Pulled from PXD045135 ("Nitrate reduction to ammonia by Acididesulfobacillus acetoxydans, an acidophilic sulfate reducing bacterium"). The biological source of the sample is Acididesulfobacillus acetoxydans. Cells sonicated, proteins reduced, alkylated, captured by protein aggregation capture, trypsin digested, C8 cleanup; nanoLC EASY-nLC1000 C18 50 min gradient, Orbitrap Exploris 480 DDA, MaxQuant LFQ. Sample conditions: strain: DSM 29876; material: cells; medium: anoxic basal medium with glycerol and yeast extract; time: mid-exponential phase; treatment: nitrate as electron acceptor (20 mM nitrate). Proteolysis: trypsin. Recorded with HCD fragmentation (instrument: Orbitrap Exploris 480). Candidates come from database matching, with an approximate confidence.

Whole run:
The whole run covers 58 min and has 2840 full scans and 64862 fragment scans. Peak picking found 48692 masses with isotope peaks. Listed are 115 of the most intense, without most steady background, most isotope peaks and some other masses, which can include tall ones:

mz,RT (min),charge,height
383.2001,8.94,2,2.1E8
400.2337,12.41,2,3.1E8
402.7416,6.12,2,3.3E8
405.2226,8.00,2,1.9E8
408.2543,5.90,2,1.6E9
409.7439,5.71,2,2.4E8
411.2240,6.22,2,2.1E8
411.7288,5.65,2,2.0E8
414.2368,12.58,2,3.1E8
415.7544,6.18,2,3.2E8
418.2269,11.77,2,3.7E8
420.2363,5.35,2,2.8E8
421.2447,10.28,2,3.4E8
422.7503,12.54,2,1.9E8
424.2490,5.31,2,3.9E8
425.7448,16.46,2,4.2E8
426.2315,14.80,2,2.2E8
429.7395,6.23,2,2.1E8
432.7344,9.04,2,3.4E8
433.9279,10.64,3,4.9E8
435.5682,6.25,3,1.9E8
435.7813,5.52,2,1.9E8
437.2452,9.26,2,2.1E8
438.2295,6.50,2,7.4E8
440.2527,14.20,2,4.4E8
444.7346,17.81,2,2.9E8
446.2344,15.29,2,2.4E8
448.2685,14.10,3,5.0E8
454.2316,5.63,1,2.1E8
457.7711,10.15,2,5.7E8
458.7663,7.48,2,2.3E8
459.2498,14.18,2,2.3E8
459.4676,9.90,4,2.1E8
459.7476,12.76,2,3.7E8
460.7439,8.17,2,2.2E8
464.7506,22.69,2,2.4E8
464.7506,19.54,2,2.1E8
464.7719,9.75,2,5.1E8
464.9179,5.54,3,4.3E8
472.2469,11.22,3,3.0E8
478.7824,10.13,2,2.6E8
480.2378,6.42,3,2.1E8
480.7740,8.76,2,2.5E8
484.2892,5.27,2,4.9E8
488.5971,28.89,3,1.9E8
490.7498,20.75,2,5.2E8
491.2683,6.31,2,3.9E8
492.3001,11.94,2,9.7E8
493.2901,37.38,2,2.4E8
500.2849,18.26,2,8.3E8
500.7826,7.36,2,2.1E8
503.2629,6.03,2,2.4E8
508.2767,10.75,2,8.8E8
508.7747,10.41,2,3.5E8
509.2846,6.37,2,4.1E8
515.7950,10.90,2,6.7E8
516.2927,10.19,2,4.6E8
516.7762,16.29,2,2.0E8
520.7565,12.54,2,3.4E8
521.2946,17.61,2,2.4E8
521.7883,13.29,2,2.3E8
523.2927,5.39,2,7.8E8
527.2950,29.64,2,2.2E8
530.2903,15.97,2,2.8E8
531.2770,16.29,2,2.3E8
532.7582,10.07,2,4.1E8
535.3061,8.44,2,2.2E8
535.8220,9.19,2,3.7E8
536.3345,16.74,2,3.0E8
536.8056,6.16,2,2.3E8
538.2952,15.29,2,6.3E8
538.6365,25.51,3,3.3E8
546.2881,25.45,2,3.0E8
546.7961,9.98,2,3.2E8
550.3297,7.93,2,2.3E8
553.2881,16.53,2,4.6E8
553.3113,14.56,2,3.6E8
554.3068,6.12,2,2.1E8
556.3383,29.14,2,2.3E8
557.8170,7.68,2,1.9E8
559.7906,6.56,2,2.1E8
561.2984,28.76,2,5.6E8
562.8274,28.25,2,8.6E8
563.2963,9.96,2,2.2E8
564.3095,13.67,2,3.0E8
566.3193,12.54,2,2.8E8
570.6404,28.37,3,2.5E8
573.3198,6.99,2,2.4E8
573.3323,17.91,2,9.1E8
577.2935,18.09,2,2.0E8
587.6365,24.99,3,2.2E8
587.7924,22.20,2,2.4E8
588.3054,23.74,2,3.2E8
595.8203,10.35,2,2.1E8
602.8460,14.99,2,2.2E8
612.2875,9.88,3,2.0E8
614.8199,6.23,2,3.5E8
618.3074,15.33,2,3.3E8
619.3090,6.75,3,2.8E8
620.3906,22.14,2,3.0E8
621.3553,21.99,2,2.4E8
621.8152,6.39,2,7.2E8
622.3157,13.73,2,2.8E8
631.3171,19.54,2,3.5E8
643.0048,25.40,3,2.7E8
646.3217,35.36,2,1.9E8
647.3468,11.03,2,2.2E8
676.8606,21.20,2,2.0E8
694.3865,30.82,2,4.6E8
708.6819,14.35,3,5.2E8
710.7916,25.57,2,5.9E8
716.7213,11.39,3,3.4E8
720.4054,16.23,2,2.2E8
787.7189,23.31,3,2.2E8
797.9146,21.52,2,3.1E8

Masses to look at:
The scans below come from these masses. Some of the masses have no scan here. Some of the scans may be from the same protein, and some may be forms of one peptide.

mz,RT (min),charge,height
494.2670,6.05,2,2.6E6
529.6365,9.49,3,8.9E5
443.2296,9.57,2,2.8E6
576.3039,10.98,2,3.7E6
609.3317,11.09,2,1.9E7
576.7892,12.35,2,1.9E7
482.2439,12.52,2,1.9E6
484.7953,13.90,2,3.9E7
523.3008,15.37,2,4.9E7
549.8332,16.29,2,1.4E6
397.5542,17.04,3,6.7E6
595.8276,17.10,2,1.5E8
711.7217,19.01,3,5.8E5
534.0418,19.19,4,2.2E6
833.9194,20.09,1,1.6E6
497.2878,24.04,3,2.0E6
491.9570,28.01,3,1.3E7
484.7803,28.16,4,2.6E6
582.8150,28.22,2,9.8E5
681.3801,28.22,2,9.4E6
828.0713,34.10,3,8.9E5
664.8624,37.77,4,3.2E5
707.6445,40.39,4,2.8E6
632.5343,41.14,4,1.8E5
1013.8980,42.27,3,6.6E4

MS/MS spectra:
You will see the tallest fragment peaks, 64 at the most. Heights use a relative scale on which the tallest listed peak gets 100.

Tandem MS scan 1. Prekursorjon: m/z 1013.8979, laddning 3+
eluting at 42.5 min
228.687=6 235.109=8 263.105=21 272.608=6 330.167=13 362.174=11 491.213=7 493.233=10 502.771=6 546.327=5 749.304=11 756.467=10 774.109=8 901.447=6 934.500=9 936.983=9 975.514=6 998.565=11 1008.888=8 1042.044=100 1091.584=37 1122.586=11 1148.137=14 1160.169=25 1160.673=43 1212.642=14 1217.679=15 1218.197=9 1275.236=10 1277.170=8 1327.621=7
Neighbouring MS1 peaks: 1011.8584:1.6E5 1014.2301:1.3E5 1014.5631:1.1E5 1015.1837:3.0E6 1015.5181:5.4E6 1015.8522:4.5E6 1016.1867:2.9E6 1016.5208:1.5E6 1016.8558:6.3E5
First choice: TDIYLDPLIKPLGVNHKFGAEVLETTR, fairly confident
From: Pterin binding enzyme (DEACI_0769, A0A8S0Y358)
Fragment annotation: 1160.673 -> y21²⁺+i, 1160.169 -> y21²⁺, 1217.679 -> y22²⁺, 330.167 -> b3, 1122.586 -> y10, 998.565 -> y18²⁺, 493.233 -> b4, 934.500 -> y17²⁺, 975.514 -> y9

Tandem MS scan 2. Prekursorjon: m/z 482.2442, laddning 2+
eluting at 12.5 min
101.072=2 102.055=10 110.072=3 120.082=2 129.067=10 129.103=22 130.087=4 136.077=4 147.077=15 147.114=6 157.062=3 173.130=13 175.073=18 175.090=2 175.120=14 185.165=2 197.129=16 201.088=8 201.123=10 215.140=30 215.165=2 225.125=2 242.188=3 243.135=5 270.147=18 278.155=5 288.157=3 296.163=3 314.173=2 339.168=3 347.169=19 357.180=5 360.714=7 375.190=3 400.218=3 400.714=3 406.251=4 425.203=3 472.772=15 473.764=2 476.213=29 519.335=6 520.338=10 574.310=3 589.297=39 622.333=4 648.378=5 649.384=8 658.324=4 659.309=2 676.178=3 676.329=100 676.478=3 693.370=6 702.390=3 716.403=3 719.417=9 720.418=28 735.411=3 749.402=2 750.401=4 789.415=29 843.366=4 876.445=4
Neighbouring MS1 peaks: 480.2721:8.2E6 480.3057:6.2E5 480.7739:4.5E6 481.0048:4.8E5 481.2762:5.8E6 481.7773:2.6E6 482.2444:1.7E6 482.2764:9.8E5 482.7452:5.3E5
First choice: SSLSLEGDR, confident
From: Nucleotide-binding protein DEACI_0378 (DEACI_0378, A0A8S0VY17)
Fragment annotation: 676.329 -> y6, 589.297 -> y5, 215.140 -> internal LE-CO, 476.213 -> y4, 789.415 -> y7, 347.169 -> y3, 175.073 -> b2, 270.147 -> b3-H2O, 147.077 -> a2, 175.120 -> y1, 173.130 -> internal SL-CO, 201.123 -> internal SL, 102.055 -> E immonium, 357.180 -> b4-H2O, 243.135 -> internal LE, 658.324 -> y6-H2O, 876.445 -> y8, 288.157 -> b3, 375.190 -> b4, 157.062 -> b2-H2O, 659.309 -> y6-NH3, 225.125 -> internal LE-H2O

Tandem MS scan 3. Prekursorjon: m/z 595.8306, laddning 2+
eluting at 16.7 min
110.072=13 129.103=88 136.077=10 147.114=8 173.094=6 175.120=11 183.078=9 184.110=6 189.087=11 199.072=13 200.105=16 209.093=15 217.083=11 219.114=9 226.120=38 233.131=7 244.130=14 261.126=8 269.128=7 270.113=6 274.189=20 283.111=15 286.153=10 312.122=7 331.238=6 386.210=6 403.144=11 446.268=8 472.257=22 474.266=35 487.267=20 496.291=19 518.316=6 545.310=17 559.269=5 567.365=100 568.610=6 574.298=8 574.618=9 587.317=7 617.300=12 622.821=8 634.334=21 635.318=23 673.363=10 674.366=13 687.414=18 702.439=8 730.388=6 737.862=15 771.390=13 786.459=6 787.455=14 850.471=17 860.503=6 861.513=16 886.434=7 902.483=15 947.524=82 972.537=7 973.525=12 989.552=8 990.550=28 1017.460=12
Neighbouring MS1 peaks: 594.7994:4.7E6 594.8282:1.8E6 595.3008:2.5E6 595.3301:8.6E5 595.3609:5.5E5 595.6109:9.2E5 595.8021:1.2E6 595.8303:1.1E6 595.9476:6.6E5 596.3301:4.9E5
First choice: DKPYLQDLAK, confident
From: Pterin binding enzyme (DEACI_0769, A0A8S0Y358)
Fragment annotation: 129.103 -> y1-H2O, 947.524 -> y8, 226.120 -> b2-H2O, 474.266 -> y8²⁺, 687.414 -> y6, 850.471 -> y7, 244.130 -> b2, 617.300 -> internal PYLQD, 136.077 -> Y immonium, 446.268 -> y4, 147.114 -> y1, 587.317 -> precursor-NH3²⁺, 331.238 -> y3
Looks chimeric with: M(ox)YTEKVMDHFTNPR, 3+, precursor 595.61. Ions: 175.120 -> y1, 487.267 -> y4, 634.334 -> y5, 771.390 -> y6, 1017.460 -> y8

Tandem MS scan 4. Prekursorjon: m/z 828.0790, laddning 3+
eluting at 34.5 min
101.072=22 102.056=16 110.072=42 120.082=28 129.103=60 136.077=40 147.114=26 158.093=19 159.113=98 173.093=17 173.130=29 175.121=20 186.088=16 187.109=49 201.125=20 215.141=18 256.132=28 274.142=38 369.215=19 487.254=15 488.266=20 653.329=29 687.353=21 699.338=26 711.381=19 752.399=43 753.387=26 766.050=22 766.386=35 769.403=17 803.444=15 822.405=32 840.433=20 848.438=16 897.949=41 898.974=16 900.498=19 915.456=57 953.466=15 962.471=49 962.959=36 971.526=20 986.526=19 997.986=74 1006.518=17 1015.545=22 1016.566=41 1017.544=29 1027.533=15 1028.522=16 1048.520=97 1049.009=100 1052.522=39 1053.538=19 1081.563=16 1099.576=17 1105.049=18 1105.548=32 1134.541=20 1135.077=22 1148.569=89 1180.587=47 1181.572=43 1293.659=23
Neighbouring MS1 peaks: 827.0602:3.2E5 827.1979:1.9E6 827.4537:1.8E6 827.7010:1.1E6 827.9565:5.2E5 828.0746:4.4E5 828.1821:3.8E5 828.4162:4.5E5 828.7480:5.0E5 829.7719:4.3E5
First choice: SVSLTAEDEEKIQHYVSEYVR, confident
From: Glutamate synthase, alpha subunit, C-terminal (DEACI_1344, A0A8S0WX29)
Fragment annotation: 159.113 -> a2, 1048.520 -> y17²⁺, 1148.569 -> y19²⁺, 997.986 -> y16²⁺, 915.456 -> y7, 962.471 -> y15²⁺, 187.109 -> b2, 1180.587 -> y9, 752.399 -> y6, 110.072 -> H immonium, 897.949 -> y14²⁺, 136.077 -> Y immonium, 1052.522 -> y8, 274.142 -> b3, 766.386 -> y19³⁺+i, 1105.548 -> y18²⁺+i, 822.405 -> precursor-NH3³⁺, 173.130 -> internal SL-CO, 653.329 -> y5, 256.132 -> b3-H2O, 1293.659 -> y10, 101.072 -> Q immonium, 766.050 -> y19³⁺, 840.433 -> y13²⁺, 201.125 -> internal SL, 175.121 -> y1, 488.266 -> b5, 369.215 -> b4-H2O, 711.381 -> y11²⁺, 158.093 -> y1-NH3, 1105.049 -> y18²⁺, 215.141 -> internal LT, 173.093 -> internal TA, 102.056 -> E immonium, 953.466 -> y15-H2O²⁺

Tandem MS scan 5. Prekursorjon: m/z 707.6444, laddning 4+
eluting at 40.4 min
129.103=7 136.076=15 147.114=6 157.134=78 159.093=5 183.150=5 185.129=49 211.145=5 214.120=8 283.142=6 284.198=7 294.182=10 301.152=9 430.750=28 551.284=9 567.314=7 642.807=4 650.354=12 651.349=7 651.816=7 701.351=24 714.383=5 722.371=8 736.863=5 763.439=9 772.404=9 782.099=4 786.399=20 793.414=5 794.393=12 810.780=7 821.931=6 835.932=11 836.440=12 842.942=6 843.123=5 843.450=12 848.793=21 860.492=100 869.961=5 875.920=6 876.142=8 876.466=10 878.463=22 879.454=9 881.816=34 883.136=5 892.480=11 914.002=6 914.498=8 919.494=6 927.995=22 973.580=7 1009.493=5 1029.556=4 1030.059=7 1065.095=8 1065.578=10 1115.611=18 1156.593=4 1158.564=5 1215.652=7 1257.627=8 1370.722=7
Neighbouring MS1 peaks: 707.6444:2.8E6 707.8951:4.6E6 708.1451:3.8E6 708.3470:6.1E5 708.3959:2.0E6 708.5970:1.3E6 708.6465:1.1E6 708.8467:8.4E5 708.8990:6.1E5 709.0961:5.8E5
First choice: ALVNSITAEKERWEQVLPLVQEFK, confident
From: Pterin binding enzyme (DEACI_0769, A0A8S0Y358)
Fragment annotation: 860.492 -> y7, 157.134 -> a2, 185.129 -> b2, 881.816 -> y22³⁺, 430.750 -> y7²⁺, 927.995 -> b16²⁺, 878.463 -> b15²⁺, 848.793 -> y21³⁺, 1115.611 -> y18²⁺, 650.354 -> y5, 892.480 -> y14-NH3²⁺, 294.182 -> y2, 551.284 -> y4, 301.152 -> internal VNS, 763.439 -> y6, 214.120 -> internal VN, 1215.652 -> y20²⁺, 810.780 -> y20³⁺, 1030.059 -> y16²⁺+i, 973.580 -> y8, 284.198 -> b3, 129.103 -> y1-H2O, 567.314 -> internal PLVQE, 147.114 -> y1, 283.142 -> internal VNS-H2O, 714.383 -> internal PLVQEF, 183.150 -> internal LP-CO, 211.145 -> internal LP, 159.093 -> W immonium, 1029.556 -> y16²⁺

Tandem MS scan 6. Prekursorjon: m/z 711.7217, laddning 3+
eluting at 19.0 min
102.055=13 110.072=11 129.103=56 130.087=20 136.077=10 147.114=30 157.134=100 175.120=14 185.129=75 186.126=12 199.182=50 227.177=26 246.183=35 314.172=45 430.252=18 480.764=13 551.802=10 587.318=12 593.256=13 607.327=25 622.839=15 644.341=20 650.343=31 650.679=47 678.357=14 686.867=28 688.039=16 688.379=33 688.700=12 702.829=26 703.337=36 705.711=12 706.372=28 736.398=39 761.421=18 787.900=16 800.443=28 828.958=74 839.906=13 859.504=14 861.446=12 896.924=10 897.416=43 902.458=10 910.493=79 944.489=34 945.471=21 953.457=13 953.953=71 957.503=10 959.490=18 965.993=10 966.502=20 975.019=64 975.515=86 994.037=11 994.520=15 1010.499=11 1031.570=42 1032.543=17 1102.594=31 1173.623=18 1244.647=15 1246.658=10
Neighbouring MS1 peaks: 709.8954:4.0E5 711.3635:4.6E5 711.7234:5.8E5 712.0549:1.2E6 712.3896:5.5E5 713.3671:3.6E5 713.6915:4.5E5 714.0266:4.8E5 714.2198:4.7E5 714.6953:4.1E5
First choice: ALEYGKVQAAAGDTVRQEVK, confident
From: Nucleotide-binding protein DEACI_0378 (DEACI_0378, A0A8S0VY17)
Fragment annotation: 157.134 -> a2, 975.515 -> y18²⁺+i, 910.493 -> y17²⁺, 185.129 -> b2, 828.958 -> y16²⁺, 975.019 -> y18²⁺, 129.103 -> y1-H2O, 650.679 -> y18³⁺+i, 314.172 -> b3, 1031.570 -> b10, 736.398 -> y14²⁺, 246.183 -> y2, 944.489 -> b18²⁺, 688.379 -> y19³⁺+i, 1102.594 -> b11, 650.343 -> y18³⁺, 147.114 -> y1, 686.867 -> y13²⁺, 800.443 -> y15²⁺, 607.327 -> y17³⁺, 130.087 -> y1-NH3, 644.341 -> b6-H2O, 966.502 -> y18-NH3²⁺, 761.421 -> b7, 430.252 -> y7²⁺, 1173.623 -> y11, 688.039 -> y19³⁺, 622.839 -> y12²⁺, 859.504 -> y7, 678.357 -> y13-NH3²⁺, 102.055 -> E immonium, 480.764 -> b9²⁺, 186.126 -> internal GK, 705.711 -> precursor-H2O³⁺, 587.318 -> y11²⁺, 136.077 -> Y immonium, 957.503 -> y8-NH3, 551.802 -> b11²⁺

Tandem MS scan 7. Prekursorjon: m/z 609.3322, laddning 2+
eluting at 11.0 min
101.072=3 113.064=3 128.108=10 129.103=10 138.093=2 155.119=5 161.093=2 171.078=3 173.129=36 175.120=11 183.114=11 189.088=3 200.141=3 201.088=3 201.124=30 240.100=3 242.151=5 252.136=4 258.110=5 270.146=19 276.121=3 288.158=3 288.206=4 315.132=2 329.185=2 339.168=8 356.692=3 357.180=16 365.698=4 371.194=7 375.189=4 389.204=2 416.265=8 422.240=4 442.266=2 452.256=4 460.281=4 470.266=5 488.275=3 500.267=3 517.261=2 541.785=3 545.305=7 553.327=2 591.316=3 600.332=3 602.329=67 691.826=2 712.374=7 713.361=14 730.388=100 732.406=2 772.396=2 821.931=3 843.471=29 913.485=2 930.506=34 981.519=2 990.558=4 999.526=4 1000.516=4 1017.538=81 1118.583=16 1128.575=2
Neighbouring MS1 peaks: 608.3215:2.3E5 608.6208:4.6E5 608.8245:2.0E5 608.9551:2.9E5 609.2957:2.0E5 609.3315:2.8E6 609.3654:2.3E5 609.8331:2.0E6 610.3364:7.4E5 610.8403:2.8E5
First choice: VTSSIQGEQIR, confident
From: Nucleotide-binding protein DEACI_0378 (DEACI_0378, A0A8S0VY17)
Fragment annotation: 730.388 -> y6, 1017.538 -> y9, 602.329 -> y5, 173.129 -> a2, 930.506 -> y8, 201.124 -> b2, 843.471 -> y7, 270.146 -> b3-H2O, 1118.583 -> y10, 357.180 -> b4-H2O, 713.361 -> y6-NH3, 175.120 -> y1, 183.114 -> b2-H2O, 416.265 -> y3, 371.194 -> internal EQI, 712.374 -> y6-H2O, 545.305 -> y4, 258.110 -> internal EQ, 470.266 -> b5-H2O, 242.151 -> internal IQ, 375.189 -> b4, 1000.516 -> y9-NH3, 288.206 -> y2, 365.698 -> y6²⁺, 460.281 -> a5, 422.240 -> y7²⁺, 999.526 -> y9-H2O, 189.088 -> internal TS, 101.072 -> Q immonium, 171.078 -> internal TS-H2O, 600.332 -> precursor-H2O²⁺, 356.692 -> y6-H2O²⁺, 500.267 -> y9-H2O²⁺, 240.100 -> internal EQ-H2O, 488.275 -> b5, 288.158 -> b3, 276.121 -> internal TSS, 913.485 -> y8-NH3, 329.185 -> internal SIQ, 161.093 -> internal TS-CO, 315.132 -> internal QGE, 389.204 -> internal TSSI

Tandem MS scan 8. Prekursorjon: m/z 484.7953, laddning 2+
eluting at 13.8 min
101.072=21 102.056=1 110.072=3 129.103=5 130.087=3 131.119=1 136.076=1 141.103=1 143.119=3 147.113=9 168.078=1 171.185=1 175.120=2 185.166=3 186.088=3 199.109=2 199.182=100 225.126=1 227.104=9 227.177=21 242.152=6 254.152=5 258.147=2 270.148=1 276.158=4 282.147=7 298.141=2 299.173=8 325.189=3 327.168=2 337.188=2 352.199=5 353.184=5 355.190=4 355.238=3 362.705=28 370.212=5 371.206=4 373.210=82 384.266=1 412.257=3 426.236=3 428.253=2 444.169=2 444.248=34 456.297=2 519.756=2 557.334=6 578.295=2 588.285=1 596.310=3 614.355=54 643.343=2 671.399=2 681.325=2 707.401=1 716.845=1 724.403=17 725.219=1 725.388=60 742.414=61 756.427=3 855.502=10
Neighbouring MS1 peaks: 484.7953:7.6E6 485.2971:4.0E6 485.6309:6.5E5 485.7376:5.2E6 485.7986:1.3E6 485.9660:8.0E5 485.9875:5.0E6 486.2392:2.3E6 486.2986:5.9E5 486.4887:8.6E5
First choice: LIQGIAPEK, confident
From: Nucleotide-binding protein DEACI_0378 (DEACI_0378, A0A8S0VY17)
Fragment annotation: 199.182 -> a2, 373.210 -> y3, 742.414 -> y7, 725.388 -> y7-NH3, 614.355 -> y6, 444.248 -> y4, 362.705 -> y7-H2O²⁺, 227.177 -> b2, 101.072 -> Q immonium, 724.403 -> y7-H2O, 855.502 -> y8, 227.104 -> internal PE, 147.113 -> y1, 299.173 -> internal IQG, 242.152 -> internal IQ, 557.334 -> y5, 129.103 -> y1-H2O, 370.212 -> internal QGIA, 276.158 -> y2, 412.257 -> b4, 130.087 -> y1-NH3, 355.238 -> b3, 186.088 -> internal QG, 426.236 -> y4-H2O, 428.253 -> y8²⁺, 298.141 -> internal APE, 258.147 -> y2-H2O, 199.109 -> internal PE-CO, 384.266 -> a4, 102.056 -> E immonium

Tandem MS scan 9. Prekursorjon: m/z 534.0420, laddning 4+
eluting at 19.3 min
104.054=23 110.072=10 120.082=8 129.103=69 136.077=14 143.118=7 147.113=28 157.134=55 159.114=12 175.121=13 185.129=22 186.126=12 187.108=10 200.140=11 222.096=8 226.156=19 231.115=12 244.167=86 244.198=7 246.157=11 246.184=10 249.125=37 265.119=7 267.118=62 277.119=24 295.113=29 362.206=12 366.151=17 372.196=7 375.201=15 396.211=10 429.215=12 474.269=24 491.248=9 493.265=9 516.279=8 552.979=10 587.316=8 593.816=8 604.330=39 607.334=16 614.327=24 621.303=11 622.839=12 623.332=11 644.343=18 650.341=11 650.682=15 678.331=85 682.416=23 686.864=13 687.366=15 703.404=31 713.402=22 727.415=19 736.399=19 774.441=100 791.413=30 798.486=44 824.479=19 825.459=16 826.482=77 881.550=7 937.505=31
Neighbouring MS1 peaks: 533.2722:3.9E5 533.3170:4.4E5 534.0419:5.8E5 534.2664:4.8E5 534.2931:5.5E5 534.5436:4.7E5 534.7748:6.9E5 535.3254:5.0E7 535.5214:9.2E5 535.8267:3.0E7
Same neutral mass as scan 6, in a different charge state and at about the same time. Shared peaks include scan 6's y1, y2, y11²⁺, y12²⁺, y13²⁺, y14²⁺, y17³⁺ and y18³⁺.
First choice: ALEYGKVQAAAGDTVRQEVK, confident
From: Nucleotide-binding protein DEACI_0378 (DEACI_0378, A0A8S0VY17)
Fragment annotation: 129.103 -> y1-H2O, 157.134 -> a2, 147.113 -> y1, 614.327 -> y12-NH3²⁺, 185.129 -> b2, 736.399 -> y14²⁺, 644.343 -> b6-H2O, 607.334 -> y17³⁺, 650.682 -> y18³⁺+i, 687.366 -> y13²⁺+i, 136.077 -> Y immonium, 686.864 -> y13²⁺, 622.839 -> y12²⁺, 650.341 -> y18³⁺, 552.979 -> y16³⁺, 246.184 -> y2, 587.316 -> y11²⁺, 516.279 -> b10²⁺
Looks chimeric with: MYAVIETGGK, 2+, precursor 534.78. Ions: 295.113 -> b2, 362.206 -> y4, 366.151 -> b3, 491.248 -> y5, 604.330 -> y6, 703.404 -> y7, 774.441 -> y8, 937.505 -> y9

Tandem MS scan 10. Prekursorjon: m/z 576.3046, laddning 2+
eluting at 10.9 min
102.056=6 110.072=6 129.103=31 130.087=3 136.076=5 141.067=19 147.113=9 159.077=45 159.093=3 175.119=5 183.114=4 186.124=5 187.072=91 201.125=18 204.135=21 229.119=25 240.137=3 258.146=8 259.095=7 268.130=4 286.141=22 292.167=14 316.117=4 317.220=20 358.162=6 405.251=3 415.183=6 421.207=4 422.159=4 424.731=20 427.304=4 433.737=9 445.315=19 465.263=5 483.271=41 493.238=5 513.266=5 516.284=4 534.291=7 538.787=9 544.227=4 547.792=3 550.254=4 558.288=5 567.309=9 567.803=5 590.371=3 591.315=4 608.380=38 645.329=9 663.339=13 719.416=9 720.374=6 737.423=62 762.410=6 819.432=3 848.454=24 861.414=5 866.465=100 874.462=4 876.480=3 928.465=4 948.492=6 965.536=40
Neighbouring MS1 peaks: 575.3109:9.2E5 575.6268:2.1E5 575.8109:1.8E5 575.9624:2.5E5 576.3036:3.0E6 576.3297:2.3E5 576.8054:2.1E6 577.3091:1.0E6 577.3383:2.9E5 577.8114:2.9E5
First choice: GEVEEYKLGK, confident
From: Glutamate synthase, alpha subunit, C-terminal (DEACI_1344, A0A8S0WX29)
Fragment annotation: 866.465 -> y7, 187.072 -> b2, 737.423 -> y6, 159.077 -> a2, 483.271 -> y8²⁺, 965.536 -> y8, 608.380 -> y5, 129.103 -> y1-H2O, 229.119 -> internal EV, 848.454 -> y7-H2O, 286.141 -> b3, 204.135 -> y2, 424.731 -> y7-H2O²⁺, 317.220 -> y3, 445.315 -> y4, 201.125 -> internal EV-CO, 292.167 -> internal YK, 719.416 -> y6-H2O, 147.113 -> y1, 433.737 -> y7²⁺, 538.787 -> y9-H2O²⁺, 258.146 -> a3, 534.291 -> internal EYKL, 259.095 -> internal EE, 358.162 -> internal EVE, 102.056 -> E immonium, 415.183 -> b4, 136.076 -> Y immonium, 186.124 -> y2-H2O, 422.159 -> internal EEY, 427.304 -> y4-H2O, 544.227 -> b5, 421.207 -> internal EYK, 550.254 -> internal EEYK, 268.130 -> b3-H2O, 547.792 -> y9²⁺, 130.087 -> y1-NH3, 405.251 -> internal YKL

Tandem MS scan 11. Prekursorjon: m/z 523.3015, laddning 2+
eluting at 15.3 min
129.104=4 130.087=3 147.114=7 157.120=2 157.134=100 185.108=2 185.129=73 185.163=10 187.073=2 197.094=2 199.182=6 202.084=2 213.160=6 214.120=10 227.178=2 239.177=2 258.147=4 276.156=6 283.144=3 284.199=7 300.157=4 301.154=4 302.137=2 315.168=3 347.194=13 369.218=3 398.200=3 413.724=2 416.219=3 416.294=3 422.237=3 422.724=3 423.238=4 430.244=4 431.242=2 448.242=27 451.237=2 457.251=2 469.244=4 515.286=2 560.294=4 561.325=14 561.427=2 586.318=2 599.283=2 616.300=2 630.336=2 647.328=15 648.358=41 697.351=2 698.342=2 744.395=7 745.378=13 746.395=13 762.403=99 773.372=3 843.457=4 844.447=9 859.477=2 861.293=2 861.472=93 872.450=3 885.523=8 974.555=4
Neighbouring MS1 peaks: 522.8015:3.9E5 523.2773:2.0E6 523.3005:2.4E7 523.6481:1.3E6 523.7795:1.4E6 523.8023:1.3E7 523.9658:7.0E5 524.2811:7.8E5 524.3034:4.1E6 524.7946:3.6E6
Relative to scan 5, the neutral mass is about 1781.96 Da lighter. Shared peaks include scan 5's b2, b3 and y1.
First choice: ALVNSITAEK, confident
From: Pterin binding enzyme (DEACI_0769, A0A8S0Y358)
Fragment annotation: 157.134 -> a2, 762.403 -> y7, 861.472 -> y8, 185.129 -> b2, 648.358 -> y6, 448.242 -> y4, 561.325 -> y5, 347.194 -> y3, 745.378 -> y7-NH3, 214.120 -> internal VN, 844.447 -> y8-NH3, 284.199 -> b3, 147.114 -> y1, 744.395 -> y7-H2O, 213.160 -> internal LV, 276.156 -> y2, 843.457 -> y8-H2O, 258.147 -> y2-H2O, 974.555 -> y9, 301.154 -> internal VNS, 129.104 -> y1-H2O, 283.144 -> internal VNS-H2O, 422.237 -> y8-H2O²⁺, 130.087 -> y1-NH3, 315.168 -> internal NSI, 416.219 -> internal NSIT, 422.724 -> y8-NH3²⁺, 202.084 -> internal NS, 302.137 -> internal TAE, 431.242 -> y8²⁺
Looks chimeric with: ADIVSHFTR, 2+, precursor 523.28. Ions: 187.073 -> b2, 300.157 -> b3, 423.238 -> y3, 560.294 -> y4, 647.328 -> y5, 746.395 -> y6, 859.477 -> y7

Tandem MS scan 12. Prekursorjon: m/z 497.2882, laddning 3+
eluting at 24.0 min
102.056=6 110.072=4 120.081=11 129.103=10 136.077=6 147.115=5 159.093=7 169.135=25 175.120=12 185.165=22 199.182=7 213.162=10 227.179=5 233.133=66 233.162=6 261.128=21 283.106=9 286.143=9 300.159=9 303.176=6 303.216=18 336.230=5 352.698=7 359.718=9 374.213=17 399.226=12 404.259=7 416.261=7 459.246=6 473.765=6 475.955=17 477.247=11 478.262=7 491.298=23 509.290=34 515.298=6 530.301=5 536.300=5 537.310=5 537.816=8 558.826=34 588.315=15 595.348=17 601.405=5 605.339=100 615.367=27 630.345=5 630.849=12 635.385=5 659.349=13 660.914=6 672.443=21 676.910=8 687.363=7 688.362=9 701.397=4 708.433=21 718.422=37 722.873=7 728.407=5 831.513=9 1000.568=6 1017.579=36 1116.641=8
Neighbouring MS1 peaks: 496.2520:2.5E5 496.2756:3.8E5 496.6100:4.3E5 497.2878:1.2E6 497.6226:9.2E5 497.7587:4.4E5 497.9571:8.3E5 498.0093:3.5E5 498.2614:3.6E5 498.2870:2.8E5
First choice: M(ox)IIVGELINSTRK, fairly confident; alternatively M(ox)LIVGELINTSRK, doubtful
From: Pterin binding enzyme (DEACI_0769, A0A8S0Y358)
Fragment annotation for the leading candidate: 605.339 -> y5, 233.133 -> a2, 718.422 -> y6, 1017.579 -> y9, 558.826 -> y10²⁺, 509.290 -> y9²⁺, 615.367 -> y11²⁺, 491.298 -> y4, 185.165 -> internal IV-CO, 708.433 -> b7-CH4SO, 261.128 -> b2, 303.216 -> y2, 374.213 -> b3, 595.348 -> b6-CH4SO, 475.955 -> precursor-CH4SO³⁺, 588.315 -> y5-NH3, 659.349 -> b6, 399.226 -> internal IVGE, 213.162 -> internal IV, 129.103 -> y1-H2O, 359.718 -> y6²⁺, 300.159 -> internal GEL, 831.513 -> y7, 286.143 -> internal VGE, 1116.641 -> y10, 416.261 -> y7²⁺, 199.182 -> internal II-CO, 404.259 -> y3, 303.176 -> y5²⁺, 102.056 -> E immonium, 1000.568 -> y9-NH3, 227.179 -> internal II, 147.115 -> y1, 530.301 -> b5, 701.397 -> y6-NH3

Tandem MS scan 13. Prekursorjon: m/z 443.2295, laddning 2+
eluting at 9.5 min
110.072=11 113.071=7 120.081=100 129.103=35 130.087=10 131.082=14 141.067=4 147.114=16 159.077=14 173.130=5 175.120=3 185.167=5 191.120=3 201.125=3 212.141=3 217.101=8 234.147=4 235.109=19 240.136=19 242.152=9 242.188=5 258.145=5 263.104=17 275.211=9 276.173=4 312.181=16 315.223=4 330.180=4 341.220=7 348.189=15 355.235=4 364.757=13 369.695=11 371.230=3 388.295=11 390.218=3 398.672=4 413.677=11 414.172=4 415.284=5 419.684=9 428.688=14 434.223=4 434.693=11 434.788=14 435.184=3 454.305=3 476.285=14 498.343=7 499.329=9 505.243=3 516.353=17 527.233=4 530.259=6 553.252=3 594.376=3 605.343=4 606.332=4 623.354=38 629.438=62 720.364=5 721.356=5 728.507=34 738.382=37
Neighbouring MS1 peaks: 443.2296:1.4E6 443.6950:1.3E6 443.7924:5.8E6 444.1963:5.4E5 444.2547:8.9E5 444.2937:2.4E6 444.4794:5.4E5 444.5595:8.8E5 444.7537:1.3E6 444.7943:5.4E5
First choice: FDFKNSK, confident
From: Nucleotide-binding protein DEACI_0378 (DEACI_0378, A0A8S0VY17)
Fragment annotation: 120.081 -> F immonium, 623.354 -> y5, 738.382 -> y6, 129.103 -> y1-H2O, 235.109 -> a2, 263.104 -> b2, 312.181 -> y5²⁺, 147.114 -> y1, 348.189 -> y3, 476.285 -> y4, 369.695 -> y6²⁺, 130.087 -> y1-NH3, 721.356 -> y6-NH3, 720.364 -> y6-H2O, 434.223 -> precursor-H2O²⁺, 606.332 -> y5-NH3, 276.173 -> internal FK, 330.180 -> y3-H2O, 605.343 -> y5-H2O, 234.147 -> y2, 390.218 -> internal FKN, 505.243 -> internal DFKN

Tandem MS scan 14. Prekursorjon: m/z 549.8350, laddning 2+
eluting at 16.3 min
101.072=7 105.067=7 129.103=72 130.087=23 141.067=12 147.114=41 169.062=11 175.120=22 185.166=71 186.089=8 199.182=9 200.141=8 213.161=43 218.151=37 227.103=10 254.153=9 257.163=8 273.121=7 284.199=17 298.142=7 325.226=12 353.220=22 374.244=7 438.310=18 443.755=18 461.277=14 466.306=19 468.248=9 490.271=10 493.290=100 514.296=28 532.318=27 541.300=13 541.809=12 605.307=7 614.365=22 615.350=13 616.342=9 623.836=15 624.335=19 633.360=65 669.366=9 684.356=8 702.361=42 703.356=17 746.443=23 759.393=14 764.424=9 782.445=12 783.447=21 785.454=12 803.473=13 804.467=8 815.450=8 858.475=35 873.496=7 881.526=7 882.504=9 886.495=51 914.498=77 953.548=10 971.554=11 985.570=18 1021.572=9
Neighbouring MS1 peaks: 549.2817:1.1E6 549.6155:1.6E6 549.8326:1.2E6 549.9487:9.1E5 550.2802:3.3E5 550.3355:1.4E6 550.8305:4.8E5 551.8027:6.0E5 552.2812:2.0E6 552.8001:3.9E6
First choice: LVT(-h2o)GLTASGVAK, fairly confident
From: Pterin binding enzyme (DEACI_0769, A0A8S0Y358)
Fragment annotation: 493.290 -> y11²⁺, 129.103 -> y1-H2O, 185.166 -> a2, 633.360 -> y7, 886.495 -> y10, 213.161 -> b2, 147.114 -> y1, 218.151 -> y2, 514.296 -> y6-H2O, 532.318 -> y6, 746.443 -> y8, 130.087 -> y1-NH3, 353.220 -> b4, 466.306 -> b5, 438.310 -> a5, 443.755 -> y10²⁺, 985.570 -> y11, 461.277 -> y5, 803.473 -> y9, 615.350 -> y7-H2O, 782.445 -> b9, 141.067 -> internal T(-h2o)G, 785.454 -> y9-H2O, 325.226 -> a4, 254.153 -> internal T(-h2o)GL, 616.342 -> y7-NH3, 764.424 -> b9-H2O, 200.141 -> y2-H2O, 374.244 -> y4, 881.526 -> b10

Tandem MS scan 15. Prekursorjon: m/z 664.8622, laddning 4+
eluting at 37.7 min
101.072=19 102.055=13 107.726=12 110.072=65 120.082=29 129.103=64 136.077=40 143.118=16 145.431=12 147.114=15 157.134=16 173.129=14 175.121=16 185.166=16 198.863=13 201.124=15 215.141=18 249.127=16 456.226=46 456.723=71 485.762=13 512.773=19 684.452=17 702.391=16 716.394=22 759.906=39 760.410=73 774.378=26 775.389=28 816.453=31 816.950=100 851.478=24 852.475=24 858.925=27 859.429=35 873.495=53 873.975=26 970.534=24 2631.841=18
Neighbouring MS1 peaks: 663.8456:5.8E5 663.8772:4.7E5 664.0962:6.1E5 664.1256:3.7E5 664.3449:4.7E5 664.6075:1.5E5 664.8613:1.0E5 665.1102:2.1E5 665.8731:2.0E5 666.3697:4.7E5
First choice: ERYPEVHIISGLSNVSFGLPERR isolated at M+1, tentative; alternatively ERYPEVHIISGLSN(deam)VSFGLPERR, doubtful
From: Pterin binding enzyme (DEACI_0769, A0A8S0Y358), if the peptide is right
Fragment annotation for the leading candidate: 816.950 -> y15²⁺+i, 760.410 -> y14²⁺+i, 456.723 -> b7²⁺+i, 110.072 -> H immonium, 456.226 -> b7²⁺, 136.077 -> Y immonium, 759.906 -> y14²⁺, 816.453 -> y15²⁺, 120.082 -> F immonium, 774.378 -> b6, 716.394 -> y13²⁺, 512.773 -> b8²⁺, 175.121 -> y1, 102.055 -> a1

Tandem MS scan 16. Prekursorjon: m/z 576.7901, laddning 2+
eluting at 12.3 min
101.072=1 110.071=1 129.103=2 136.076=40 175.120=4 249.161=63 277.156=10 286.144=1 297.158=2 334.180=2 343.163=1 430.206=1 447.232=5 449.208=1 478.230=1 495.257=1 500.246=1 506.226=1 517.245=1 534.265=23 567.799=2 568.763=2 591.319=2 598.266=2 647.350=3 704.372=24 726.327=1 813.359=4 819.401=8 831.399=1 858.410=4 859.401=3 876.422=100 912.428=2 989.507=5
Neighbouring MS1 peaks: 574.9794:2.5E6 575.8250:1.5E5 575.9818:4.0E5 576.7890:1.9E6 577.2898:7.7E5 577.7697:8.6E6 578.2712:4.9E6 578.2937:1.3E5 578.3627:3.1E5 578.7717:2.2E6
First choice: YIGDGISGSQR, confident
From: Glutamate synthase, alpha subunit, C-terminal (DEACI_1344, A0A8S0WX29)
Fragment annotation: 876.422 -> y9, 249.161 -> a2, 136.076 -> Y immonium, 704.372 -> y7, 534.265 -> y5, 277.156 -> b2, 819.401 -> y8, 989.507 -> y10, 447.232 -> y4, 858.410 -> y9-H2O, 175.120 -> y1, 647.350 -> y6, 859.401 -> y9-NH3, 334.180 -> b3, 517.245 -> y5-NH3, 430.206 -> y4-NH3, 478.230 -> a5, 506.226 -> b5, 449.208 -> b4, 101.072 -> Q immonium, 495.257 -> y10²⁺, 343.163 -> internal IGDG
Looks chimeric with: QNVSQYEMR, 2+, precursor 577.77. Ions: 598.266 -> y4, 726.327 -> y5, 813.359 -> y6, 912.428 -> y7

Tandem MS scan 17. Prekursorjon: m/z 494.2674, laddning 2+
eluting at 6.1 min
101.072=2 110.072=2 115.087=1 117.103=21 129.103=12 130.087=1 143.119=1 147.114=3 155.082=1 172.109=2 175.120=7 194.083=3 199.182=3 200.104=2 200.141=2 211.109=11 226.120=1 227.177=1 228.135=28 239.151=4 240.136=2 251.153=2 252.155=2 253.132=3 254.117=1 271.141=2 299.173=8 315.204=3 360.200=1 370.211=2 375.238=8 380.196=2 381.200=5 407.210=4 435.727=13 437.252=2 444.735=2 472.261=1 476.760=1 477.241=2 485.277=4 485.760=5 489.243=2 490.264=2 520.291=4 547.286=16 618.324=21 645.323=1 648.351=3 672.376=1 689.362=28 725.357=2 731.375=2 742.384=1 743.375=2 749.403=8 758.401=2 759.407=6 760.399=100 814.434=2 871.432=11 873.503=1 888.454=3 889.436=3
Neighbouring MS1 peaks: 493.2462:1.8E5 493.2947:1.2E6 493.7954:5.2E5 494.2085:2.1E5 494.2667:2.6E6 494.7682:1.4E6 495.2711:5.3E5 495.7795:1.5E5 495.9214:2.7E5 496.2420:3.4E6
First choice: VQAAAGDTVR, confident
From: Nucleotide-binding protein DEACI_0378 (DEACI_0378, A0A8S0VY17)
Fragment annotation: 760.399 -> y8, 228.135 -> b2, 689.362 -> y7, 618.324 -> y6, 547.286 -> y5, 435.727 -> y9-H2O²⁺, 871.432 -> y9-NH3, 211.109 -> b2-NH3, 299.173 -> b3, 375.238 -> y3, 175.120 -> y1, 888.454 -> y9, 200.104 -> internal QA, 200.141 -> a2, 743.375 -> y8-NH3, 172.109 -> internal QA-CO, 490.264 -> y4, 444.735 -> y9²⁺, 370.211 -> b4, 101.072 -> Q immonium, 271.141 -> internal QAA, 742.384 -> y8-H2O

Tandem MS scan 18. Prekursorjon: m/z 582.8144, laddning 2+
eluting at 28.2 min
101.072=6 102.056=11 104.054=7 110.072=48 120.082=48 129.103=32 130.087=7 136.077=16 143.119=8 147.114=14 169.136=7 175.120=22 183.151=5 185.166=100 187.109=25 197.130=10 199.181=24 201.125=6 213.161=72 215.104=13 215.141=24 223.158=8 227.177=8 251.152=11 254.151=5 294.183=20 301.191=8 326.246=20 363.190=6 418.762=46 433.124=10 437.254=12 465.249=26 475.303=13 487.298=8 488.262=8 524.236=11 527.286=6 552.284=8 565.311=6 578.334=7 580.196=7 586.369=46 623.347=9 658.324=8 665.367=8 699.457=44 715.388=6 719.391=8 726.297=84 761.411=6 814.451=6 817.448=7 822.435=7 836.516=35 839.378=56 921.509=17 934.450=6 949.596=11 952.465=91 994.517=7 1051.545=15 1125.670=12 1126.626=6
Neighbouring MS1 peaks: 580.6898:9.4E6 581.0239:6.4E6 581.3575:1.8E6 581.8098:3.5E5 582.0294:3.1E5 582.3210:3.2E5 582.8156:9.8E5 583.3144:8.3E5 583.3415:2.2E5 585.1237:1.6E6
First choice: LVLISDDDFK, confident
From: Nucleotide-binding protein DEACI_0378 (DEACI_0378, A0A8S0VY17)
Fragment annotation: 185.166 -> a2, 952.465 -> y8, 726.297 -> y6, 213.161 -> b2, 839.378 -> y7, 120.082 -> F immonium, 129.103 -> y1-H2O, 199.181 -> internal LI-CO, 294.183 -> y2, 326.246 -> b3, 1051.545 -> y9, 147.114 -> y1, 524.236 -> y4, 433.124 -> internal SDDD, 227.177 -> internal LI, 130.087 -> y1-NH3, 201.125 -> internal IS, 934.450 -> y8-H2O
Looks chimeric with: DVLHIVQAIR, 2+, precursor 582.35. Ions: 175.120 -> y1, 215.104 -> b2, 465.249 -> b4, 487.298 -> y4, 578.334 -> b5, 586.369 -> y5, 699.457 -> y6, 836.516 -> y7, 949.596 -> y8

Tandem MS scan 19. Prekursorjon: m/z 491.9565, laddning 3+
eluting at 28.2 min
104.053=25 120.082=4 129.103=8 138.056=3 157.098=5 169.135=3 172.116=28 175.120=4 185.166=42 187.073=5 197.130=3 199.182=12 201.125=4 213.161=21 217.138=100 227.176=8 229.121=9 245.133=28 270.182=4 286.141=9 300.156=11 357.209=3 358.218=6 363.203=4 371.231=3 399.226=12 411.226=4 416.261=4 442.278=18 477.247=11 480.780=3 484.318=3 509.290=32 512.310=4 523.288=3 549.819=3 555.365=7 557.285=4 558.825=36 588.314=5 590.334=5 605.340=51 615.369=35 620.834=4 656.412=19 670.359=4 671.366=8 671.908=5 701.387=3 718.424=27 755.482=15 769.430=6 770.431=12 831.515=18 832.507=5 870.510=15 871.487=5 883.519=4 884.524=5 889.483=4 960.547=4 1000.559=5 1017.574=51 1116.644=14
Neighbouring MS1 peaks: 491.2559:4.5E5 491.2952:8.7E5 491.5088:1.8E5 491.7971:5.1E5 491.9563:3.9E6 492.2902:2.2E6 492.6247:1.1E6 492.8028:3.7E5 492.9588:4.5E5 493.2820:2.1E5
Against scan 12, the neutral mass is about 16.00 Da lighter. Recurring here: scan 12's y6, y7, y7²⁺, y9, y9²⁺, y10, y10²⁺ and y11²⁺. Moved by the same mass: scan 12's b2 to 245.133, b3 to 358.218.
First choice: MIIVGELINSTRK, leaning; alternatively MLIVGELINTSRK, doubtful
From: Pterin binding enzyme (DEACI_0769, A0A8S0Y358), if the peptide is right
Fragment annotation for the leading candidate: 217.138 -> a2, 1017.574 -> y9, 605.340 -> y5, 185.166 -> internal IV-CO, 558.825 -> y10²⁺, 615.369 -> y11²⁺, 509.290 -> y9²⁺, 245.133 -> b2, 718.424 -> y6, 104.053 -> M immonium, 213.161 -> internal IV, 831.515 -> y7, 1116.644 -> y10, 199.182 -> internal II-CO, 399.226 -> internal IVGE, 300.156 -> internal GEL, 286.141 -> internal VGE, 227.176 -> internal II, 129.103 -> y1-H2O, 358.218 -> b3, 157.098 -> internal VG, 187.073 -> internal GE, 588.314 -> y5-NH3, 671.908 -> y12²⁺, 416.261 -> y7²⁺, 960.547 -> y8, 270.182 -> internal IVG, 549.819 -> y10-H2O²⁺, 480.780 -> y8²⁺

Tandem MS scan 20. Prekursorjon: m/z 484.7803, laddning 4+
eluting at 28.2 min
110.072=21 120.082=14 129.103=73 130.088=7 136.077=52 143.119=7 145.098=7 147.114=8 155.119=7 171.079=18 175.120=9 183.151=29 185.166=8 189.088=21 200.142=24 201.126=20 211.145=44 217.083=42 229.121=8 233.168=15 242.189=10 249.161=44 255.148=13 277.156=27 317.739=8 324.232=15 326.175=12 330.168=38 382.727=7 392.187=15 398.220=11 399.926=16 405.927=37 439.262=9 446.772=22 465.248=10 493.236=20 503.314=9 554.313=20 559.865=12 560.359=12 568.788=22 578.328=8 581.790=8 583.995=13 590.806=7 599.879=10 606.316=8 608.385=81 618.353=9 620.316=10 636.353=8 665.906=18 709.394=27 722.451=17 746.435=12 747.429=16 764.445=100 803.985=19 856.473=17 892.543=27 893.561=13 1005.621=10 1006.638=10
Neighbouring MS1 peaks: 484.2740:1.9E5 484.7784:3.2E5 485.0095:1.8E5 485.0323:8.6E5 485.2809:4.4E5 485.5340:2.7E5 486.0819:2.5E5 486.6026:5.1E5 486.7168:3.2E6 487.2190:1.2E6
Against scan 1, this peptide measures about 1103.58 Da lighter. Recurring here: that scan's b3 and b4. Shifted by that mass, divided by the ion's charge: scan 1's y18²⁺ to 446.772 (y8²⁺ here), y21²⁺ to 608.385 (y11²⁺ here).
First choice: TDIYLDPLIKPLGVNHK, confident
From: Pterin binding enzyme (DEACI_0769, A0A8S0Y358)
Fragment annotation: 764.445 -> y7, 608.385 -> y11²⁺, 129.103 -> y1-H2O, 136.077 -> Y immonium, 249.161 -> internal IY-CO, 211.145 -> internal PL, 217.083 -> b2, 330.168 -> b3, 405.927 -> y11³⁺, 183.151 -> internal PL-CO, 892.543 -> y8, 277.156 -> internal IY, 446.772 -> y8²⁺, 110.072 -> H immonium, 189.088 -> a2, 554.313 -> y5, 493.236 -> b4, 201.126 -> internal DI-CO, 803.985 -> y14²⁺, 665.906 -> y12²⁺, 722.451 -> y13²⁺, 747.429 -> y7-NH3, 392.187 -> internal DIY, 324.232 -> internal PLI, 326.175 -> internal LDP, 559.865 -> y10²⁺, 398.220 -> y3, 242.189 -> internal IK, 599.879 -> y11-NH3²⁺, 1005.621 -> y9, 439.262 -> internal LDPL, 503.314 -> y9²⁺, 578.328 -> b10-NH3²⁺, 606.316 -> b5, 147.114 -> y1, 229.121 -> internal DI, 382.727 -> y7²⁺, 130.088 -> y1-NH3

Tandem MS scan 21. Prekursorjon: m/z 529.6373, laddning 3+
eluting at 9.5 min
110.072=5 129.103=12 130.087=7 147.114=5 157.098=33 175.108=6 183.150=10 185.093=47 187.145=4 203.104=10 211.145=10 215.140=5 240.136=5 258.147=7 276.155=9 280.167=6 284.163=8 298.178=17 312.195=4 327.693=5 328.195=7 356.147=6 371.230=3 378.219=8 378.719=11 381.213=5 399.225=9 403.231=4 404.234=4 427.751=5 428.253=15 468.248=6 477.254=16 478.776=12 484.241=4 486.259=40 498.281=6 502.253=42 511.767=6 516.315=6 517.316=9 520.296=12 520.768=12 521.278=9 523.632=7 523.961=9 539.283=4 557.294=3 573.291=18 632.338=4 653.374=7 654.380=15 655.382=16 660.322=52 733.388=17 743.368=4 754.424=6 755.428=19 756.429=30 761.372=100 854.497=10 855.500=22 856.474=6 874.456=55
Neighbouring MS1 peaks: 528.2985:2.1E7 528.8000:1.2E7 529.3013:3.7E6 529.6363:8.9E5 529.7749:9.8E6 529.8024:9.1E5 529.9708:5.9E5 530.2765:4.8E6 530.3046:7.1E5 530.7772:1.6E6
First choice: QKALVNSITAEKER, fairly confident
From: Pterin binding enzyme (DEACI_0769, A0A8S0Y358)
Fragment annotation: 733.388 -> y6, 654.380 -> b6, 854.497 -> b8, 523.961 -> precursor-NH3³⁺, 523.632 -> precursor-H2O³⁺, 328.195 -> b3, 427.751 -> b8²⁺, 240.136 -> b2-NH3, 327.693 -> b6²⁺, 632.338 -> y5

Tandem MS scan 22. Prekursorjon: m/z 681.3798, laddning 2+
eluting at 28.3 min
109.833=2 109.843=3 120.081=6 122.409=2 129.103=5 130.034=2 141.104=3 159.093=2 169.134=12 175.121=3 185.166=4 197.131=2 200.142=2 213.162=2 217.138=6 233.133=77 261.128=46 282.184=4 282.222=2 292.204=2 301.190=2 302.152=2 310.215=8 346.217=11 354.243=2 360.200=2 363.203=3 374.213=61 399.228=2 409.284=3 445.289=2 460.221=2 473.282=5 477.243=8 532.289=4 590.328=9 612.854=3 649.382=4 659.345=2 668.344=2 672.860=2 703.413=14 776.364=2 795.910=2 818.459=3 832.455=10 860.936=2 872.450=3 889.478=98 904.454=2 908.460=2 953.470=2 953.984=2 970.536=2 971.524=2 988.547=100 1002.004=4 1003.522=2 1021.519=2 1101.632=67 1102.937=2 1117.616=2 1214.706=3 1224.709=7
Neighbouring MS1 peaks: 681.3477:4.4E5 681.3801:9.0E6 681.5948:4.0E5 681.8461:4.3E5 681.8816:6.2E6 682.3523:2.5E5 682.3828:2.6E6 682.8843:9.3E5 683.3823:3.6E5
Against scan 12, this peptide measures about 128.10 Da lighter. Recurring here: that scan's b2, b3 and b6. Shifted by that mass: that scan's y2 to 175.121 (y1 here), y4 to 363.203 (y3 here), y5 to 477.243 (y4 here), y6 to 590.328 (y5 here), y7 to 703.413 (y6 here).
First choice: M(ox)IIVGELINSTR, leaning; alternatively M(ox)LIVGELINTSR, doubtful
From: Pterin binding enzyme (DEACI_0769, A0A8S0Y358), if the peptide is right
Fragment annotation for the leading candidate: 988.547 -> y9, 889.478 -> y8, 233.133 -> a2, 1101.632 -> y10, 374.213 -> b3, 261.128 -> b2, 703.413 -> y6, 346.217 -> a3, 832.455 -> y7, 590.328 -> y5, 477.243 -> y4, 310.215 -> b3-CH4SO, 473.282 -> b4, 649.382 -> precursor-CH4SO²⁺, 185.166 -> internal IV-CO, 175.121 -> y1, 872.450 -> y8-NH3, 409.284 -> b4-CH4SO, 1214.706 -> y11, 363.203 -> y3, 971.524 -> y9-NH3, 445.289 -> a4, 970.536 -> y9-H2O, 197.131 -> b2-CH4SO, 659.345 -> b6, 213.162 -> internal IV, 460.221 -> y4-NH3, 399.228 -> internal IVGE, 672.860 -> precursor-NH3²⁺
Looks chimeric with: ATFIESAPWESSIDGKVKEDYPPR, 4+, precursor 681.34. Ions: 532.289 -> y4, 776.364 -> y6, 904.454 -> y7, 1003.522 -> y8

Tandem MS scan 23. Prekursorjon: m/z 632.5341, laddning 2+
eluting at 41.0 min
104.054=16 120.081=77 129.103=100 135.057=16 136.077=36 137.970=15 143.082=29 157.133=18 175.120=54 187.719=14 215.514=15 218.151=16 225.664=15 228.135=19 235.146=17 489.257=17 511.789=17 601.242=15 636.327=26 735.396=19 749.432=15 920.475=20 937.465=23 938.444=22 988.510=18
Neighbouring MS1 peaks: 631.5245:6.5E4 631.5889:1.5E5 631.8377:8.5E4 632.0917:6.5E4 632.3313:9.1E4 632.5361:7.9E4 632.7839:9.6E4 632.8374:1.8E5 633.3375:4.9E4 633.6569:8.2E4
First choice: unidentified

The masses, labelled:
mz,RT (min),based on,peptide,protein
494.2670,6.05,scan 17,VQAAAGDTVR,Nucleotide-binding protein DEACI_0378 (A0A8S0VY17)
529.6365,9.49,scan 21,QKALVNSITAEKER,Pterin binding enzyme (A0A8S0Y358)
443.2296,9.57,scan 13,FDFKNSK,Nucleotide-binding protein DEACI_0378 (A0A8S0VY17)
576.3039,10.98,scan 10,GEVEEYKLGK,"Glutamate synthase, alpha subunit, C-terminal (A0A8S0WX29)"
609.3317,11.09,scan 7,VTSSIQGEQIR,Nucleotide-binding protein DEACI_0378 (A0A8S0VY17)
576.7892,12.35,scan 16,YIGDGISGSQR,"Glutamate synthase, alpha subunit, C-terminal (A0A8S0WX29)"
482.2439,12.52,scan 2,SSLSLEGDR,Nucleotide-binding protein DEACI_0378 (A0A8S0VY17)
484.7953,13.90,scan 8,LIQGIAPEK,Nucleotide-binding protein DEACI_0378 (A0A8S0VY17)
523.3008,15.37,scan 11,ALVNSITAEK,Pterin binding enzyme (A0A8S0Y358)
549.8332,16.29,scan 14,LVT(-h2o)GLTASGVAK,Pterin binding enzyme (A0A8S0Y358)
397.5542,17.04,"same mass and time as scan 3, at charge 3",DKPYLQDLAK,Pterin binding enzyme (A0A8S0Y358)
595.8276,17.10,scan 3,DKPYLQDLAK,Pterin binding enzyme (A0A8S0Y358)
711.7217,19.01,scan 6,ALEYGKVQAAAGDTVRQEVK,Nucleotide-binding protein DEACI_0378 (A0A8S0VY17)
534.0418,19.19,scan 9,ALEYGKVQAAAGDTVRQEVK,Nucleotide-binding protein DEACI_0378 (A0A8S0VY17)
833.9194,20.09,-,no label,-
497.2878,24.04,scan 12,M(ox)IIVGELINSTRK,Pterin binding enzyme (A0A8S0Y358)
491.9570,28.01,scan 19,MIIVGELINSTRK (uncertain),"Pterin binding enzyme (A0A8S0Y358), if the peptide is right"
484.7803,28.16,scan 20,TDIYLDPLIKPLGVNHK,Pterin binding enzyme (A0A8S0Y358)
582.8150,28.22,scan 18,LVLISDDDFK,Nucleotide-binding protein DEACI_0378 (A0A8S0VY17)
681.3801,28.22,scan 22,M(ox)IIVGELINSTR (uncertain),"Pterin binding enzyme (A0A8S0Y358), if the peptide is right"
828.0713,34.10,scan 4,SVSLTAEDEEKIQHYVSEYVR,"Glutamate synthase, alpha subunit, C-terminal (A0A8S0WX29)"
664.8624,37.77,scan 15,ERYPEVHIISGLSNVSFGLPERR isolated at M+1 (uncertain),"Pterin binding enzyme (A0A8S0Y358), if the peptide is right"
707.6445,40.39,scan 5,ALVNSITAEKERWEQVLPLVQEFK,Pterin binding enzyme (A0A8S0Y358)
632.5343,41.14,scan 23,no label,-
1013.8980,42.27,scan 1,TDIYLDPLIKPLGVNHKFGAEVLETTR,Pterin binding enzyme (A0A8S0Y358)

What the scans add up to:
- Scans 1, 3, 5, 11, 12, 14, 20 and 21: 8 peptides of Pterin binding enzyme (DEACI_0769, A0A8S0Y358). These scans cover residues 1-13, 23-32, 90-115 and 142-180 of its 264 residues. Scans 15, 19 and 22 may belong here too.
- Scans 2, 6, 7, 8, 9, 13, 17 and 18: 7 peptides of Nucleotide-binding protein DEACI_0378 (DEACI_0378, A0A8S0VY17). These scans cover residues 33-58, 79-107 and 122-132 of its 163 residues.
- Scans 4, 10 and 16: 3 peptides of Glutamate synthase, alpha subunit, C-terminal (DEACI_1344, A0A8S0WX29). These scans cover residues 39-49, 181-190 and 194-214 of its 246 residues.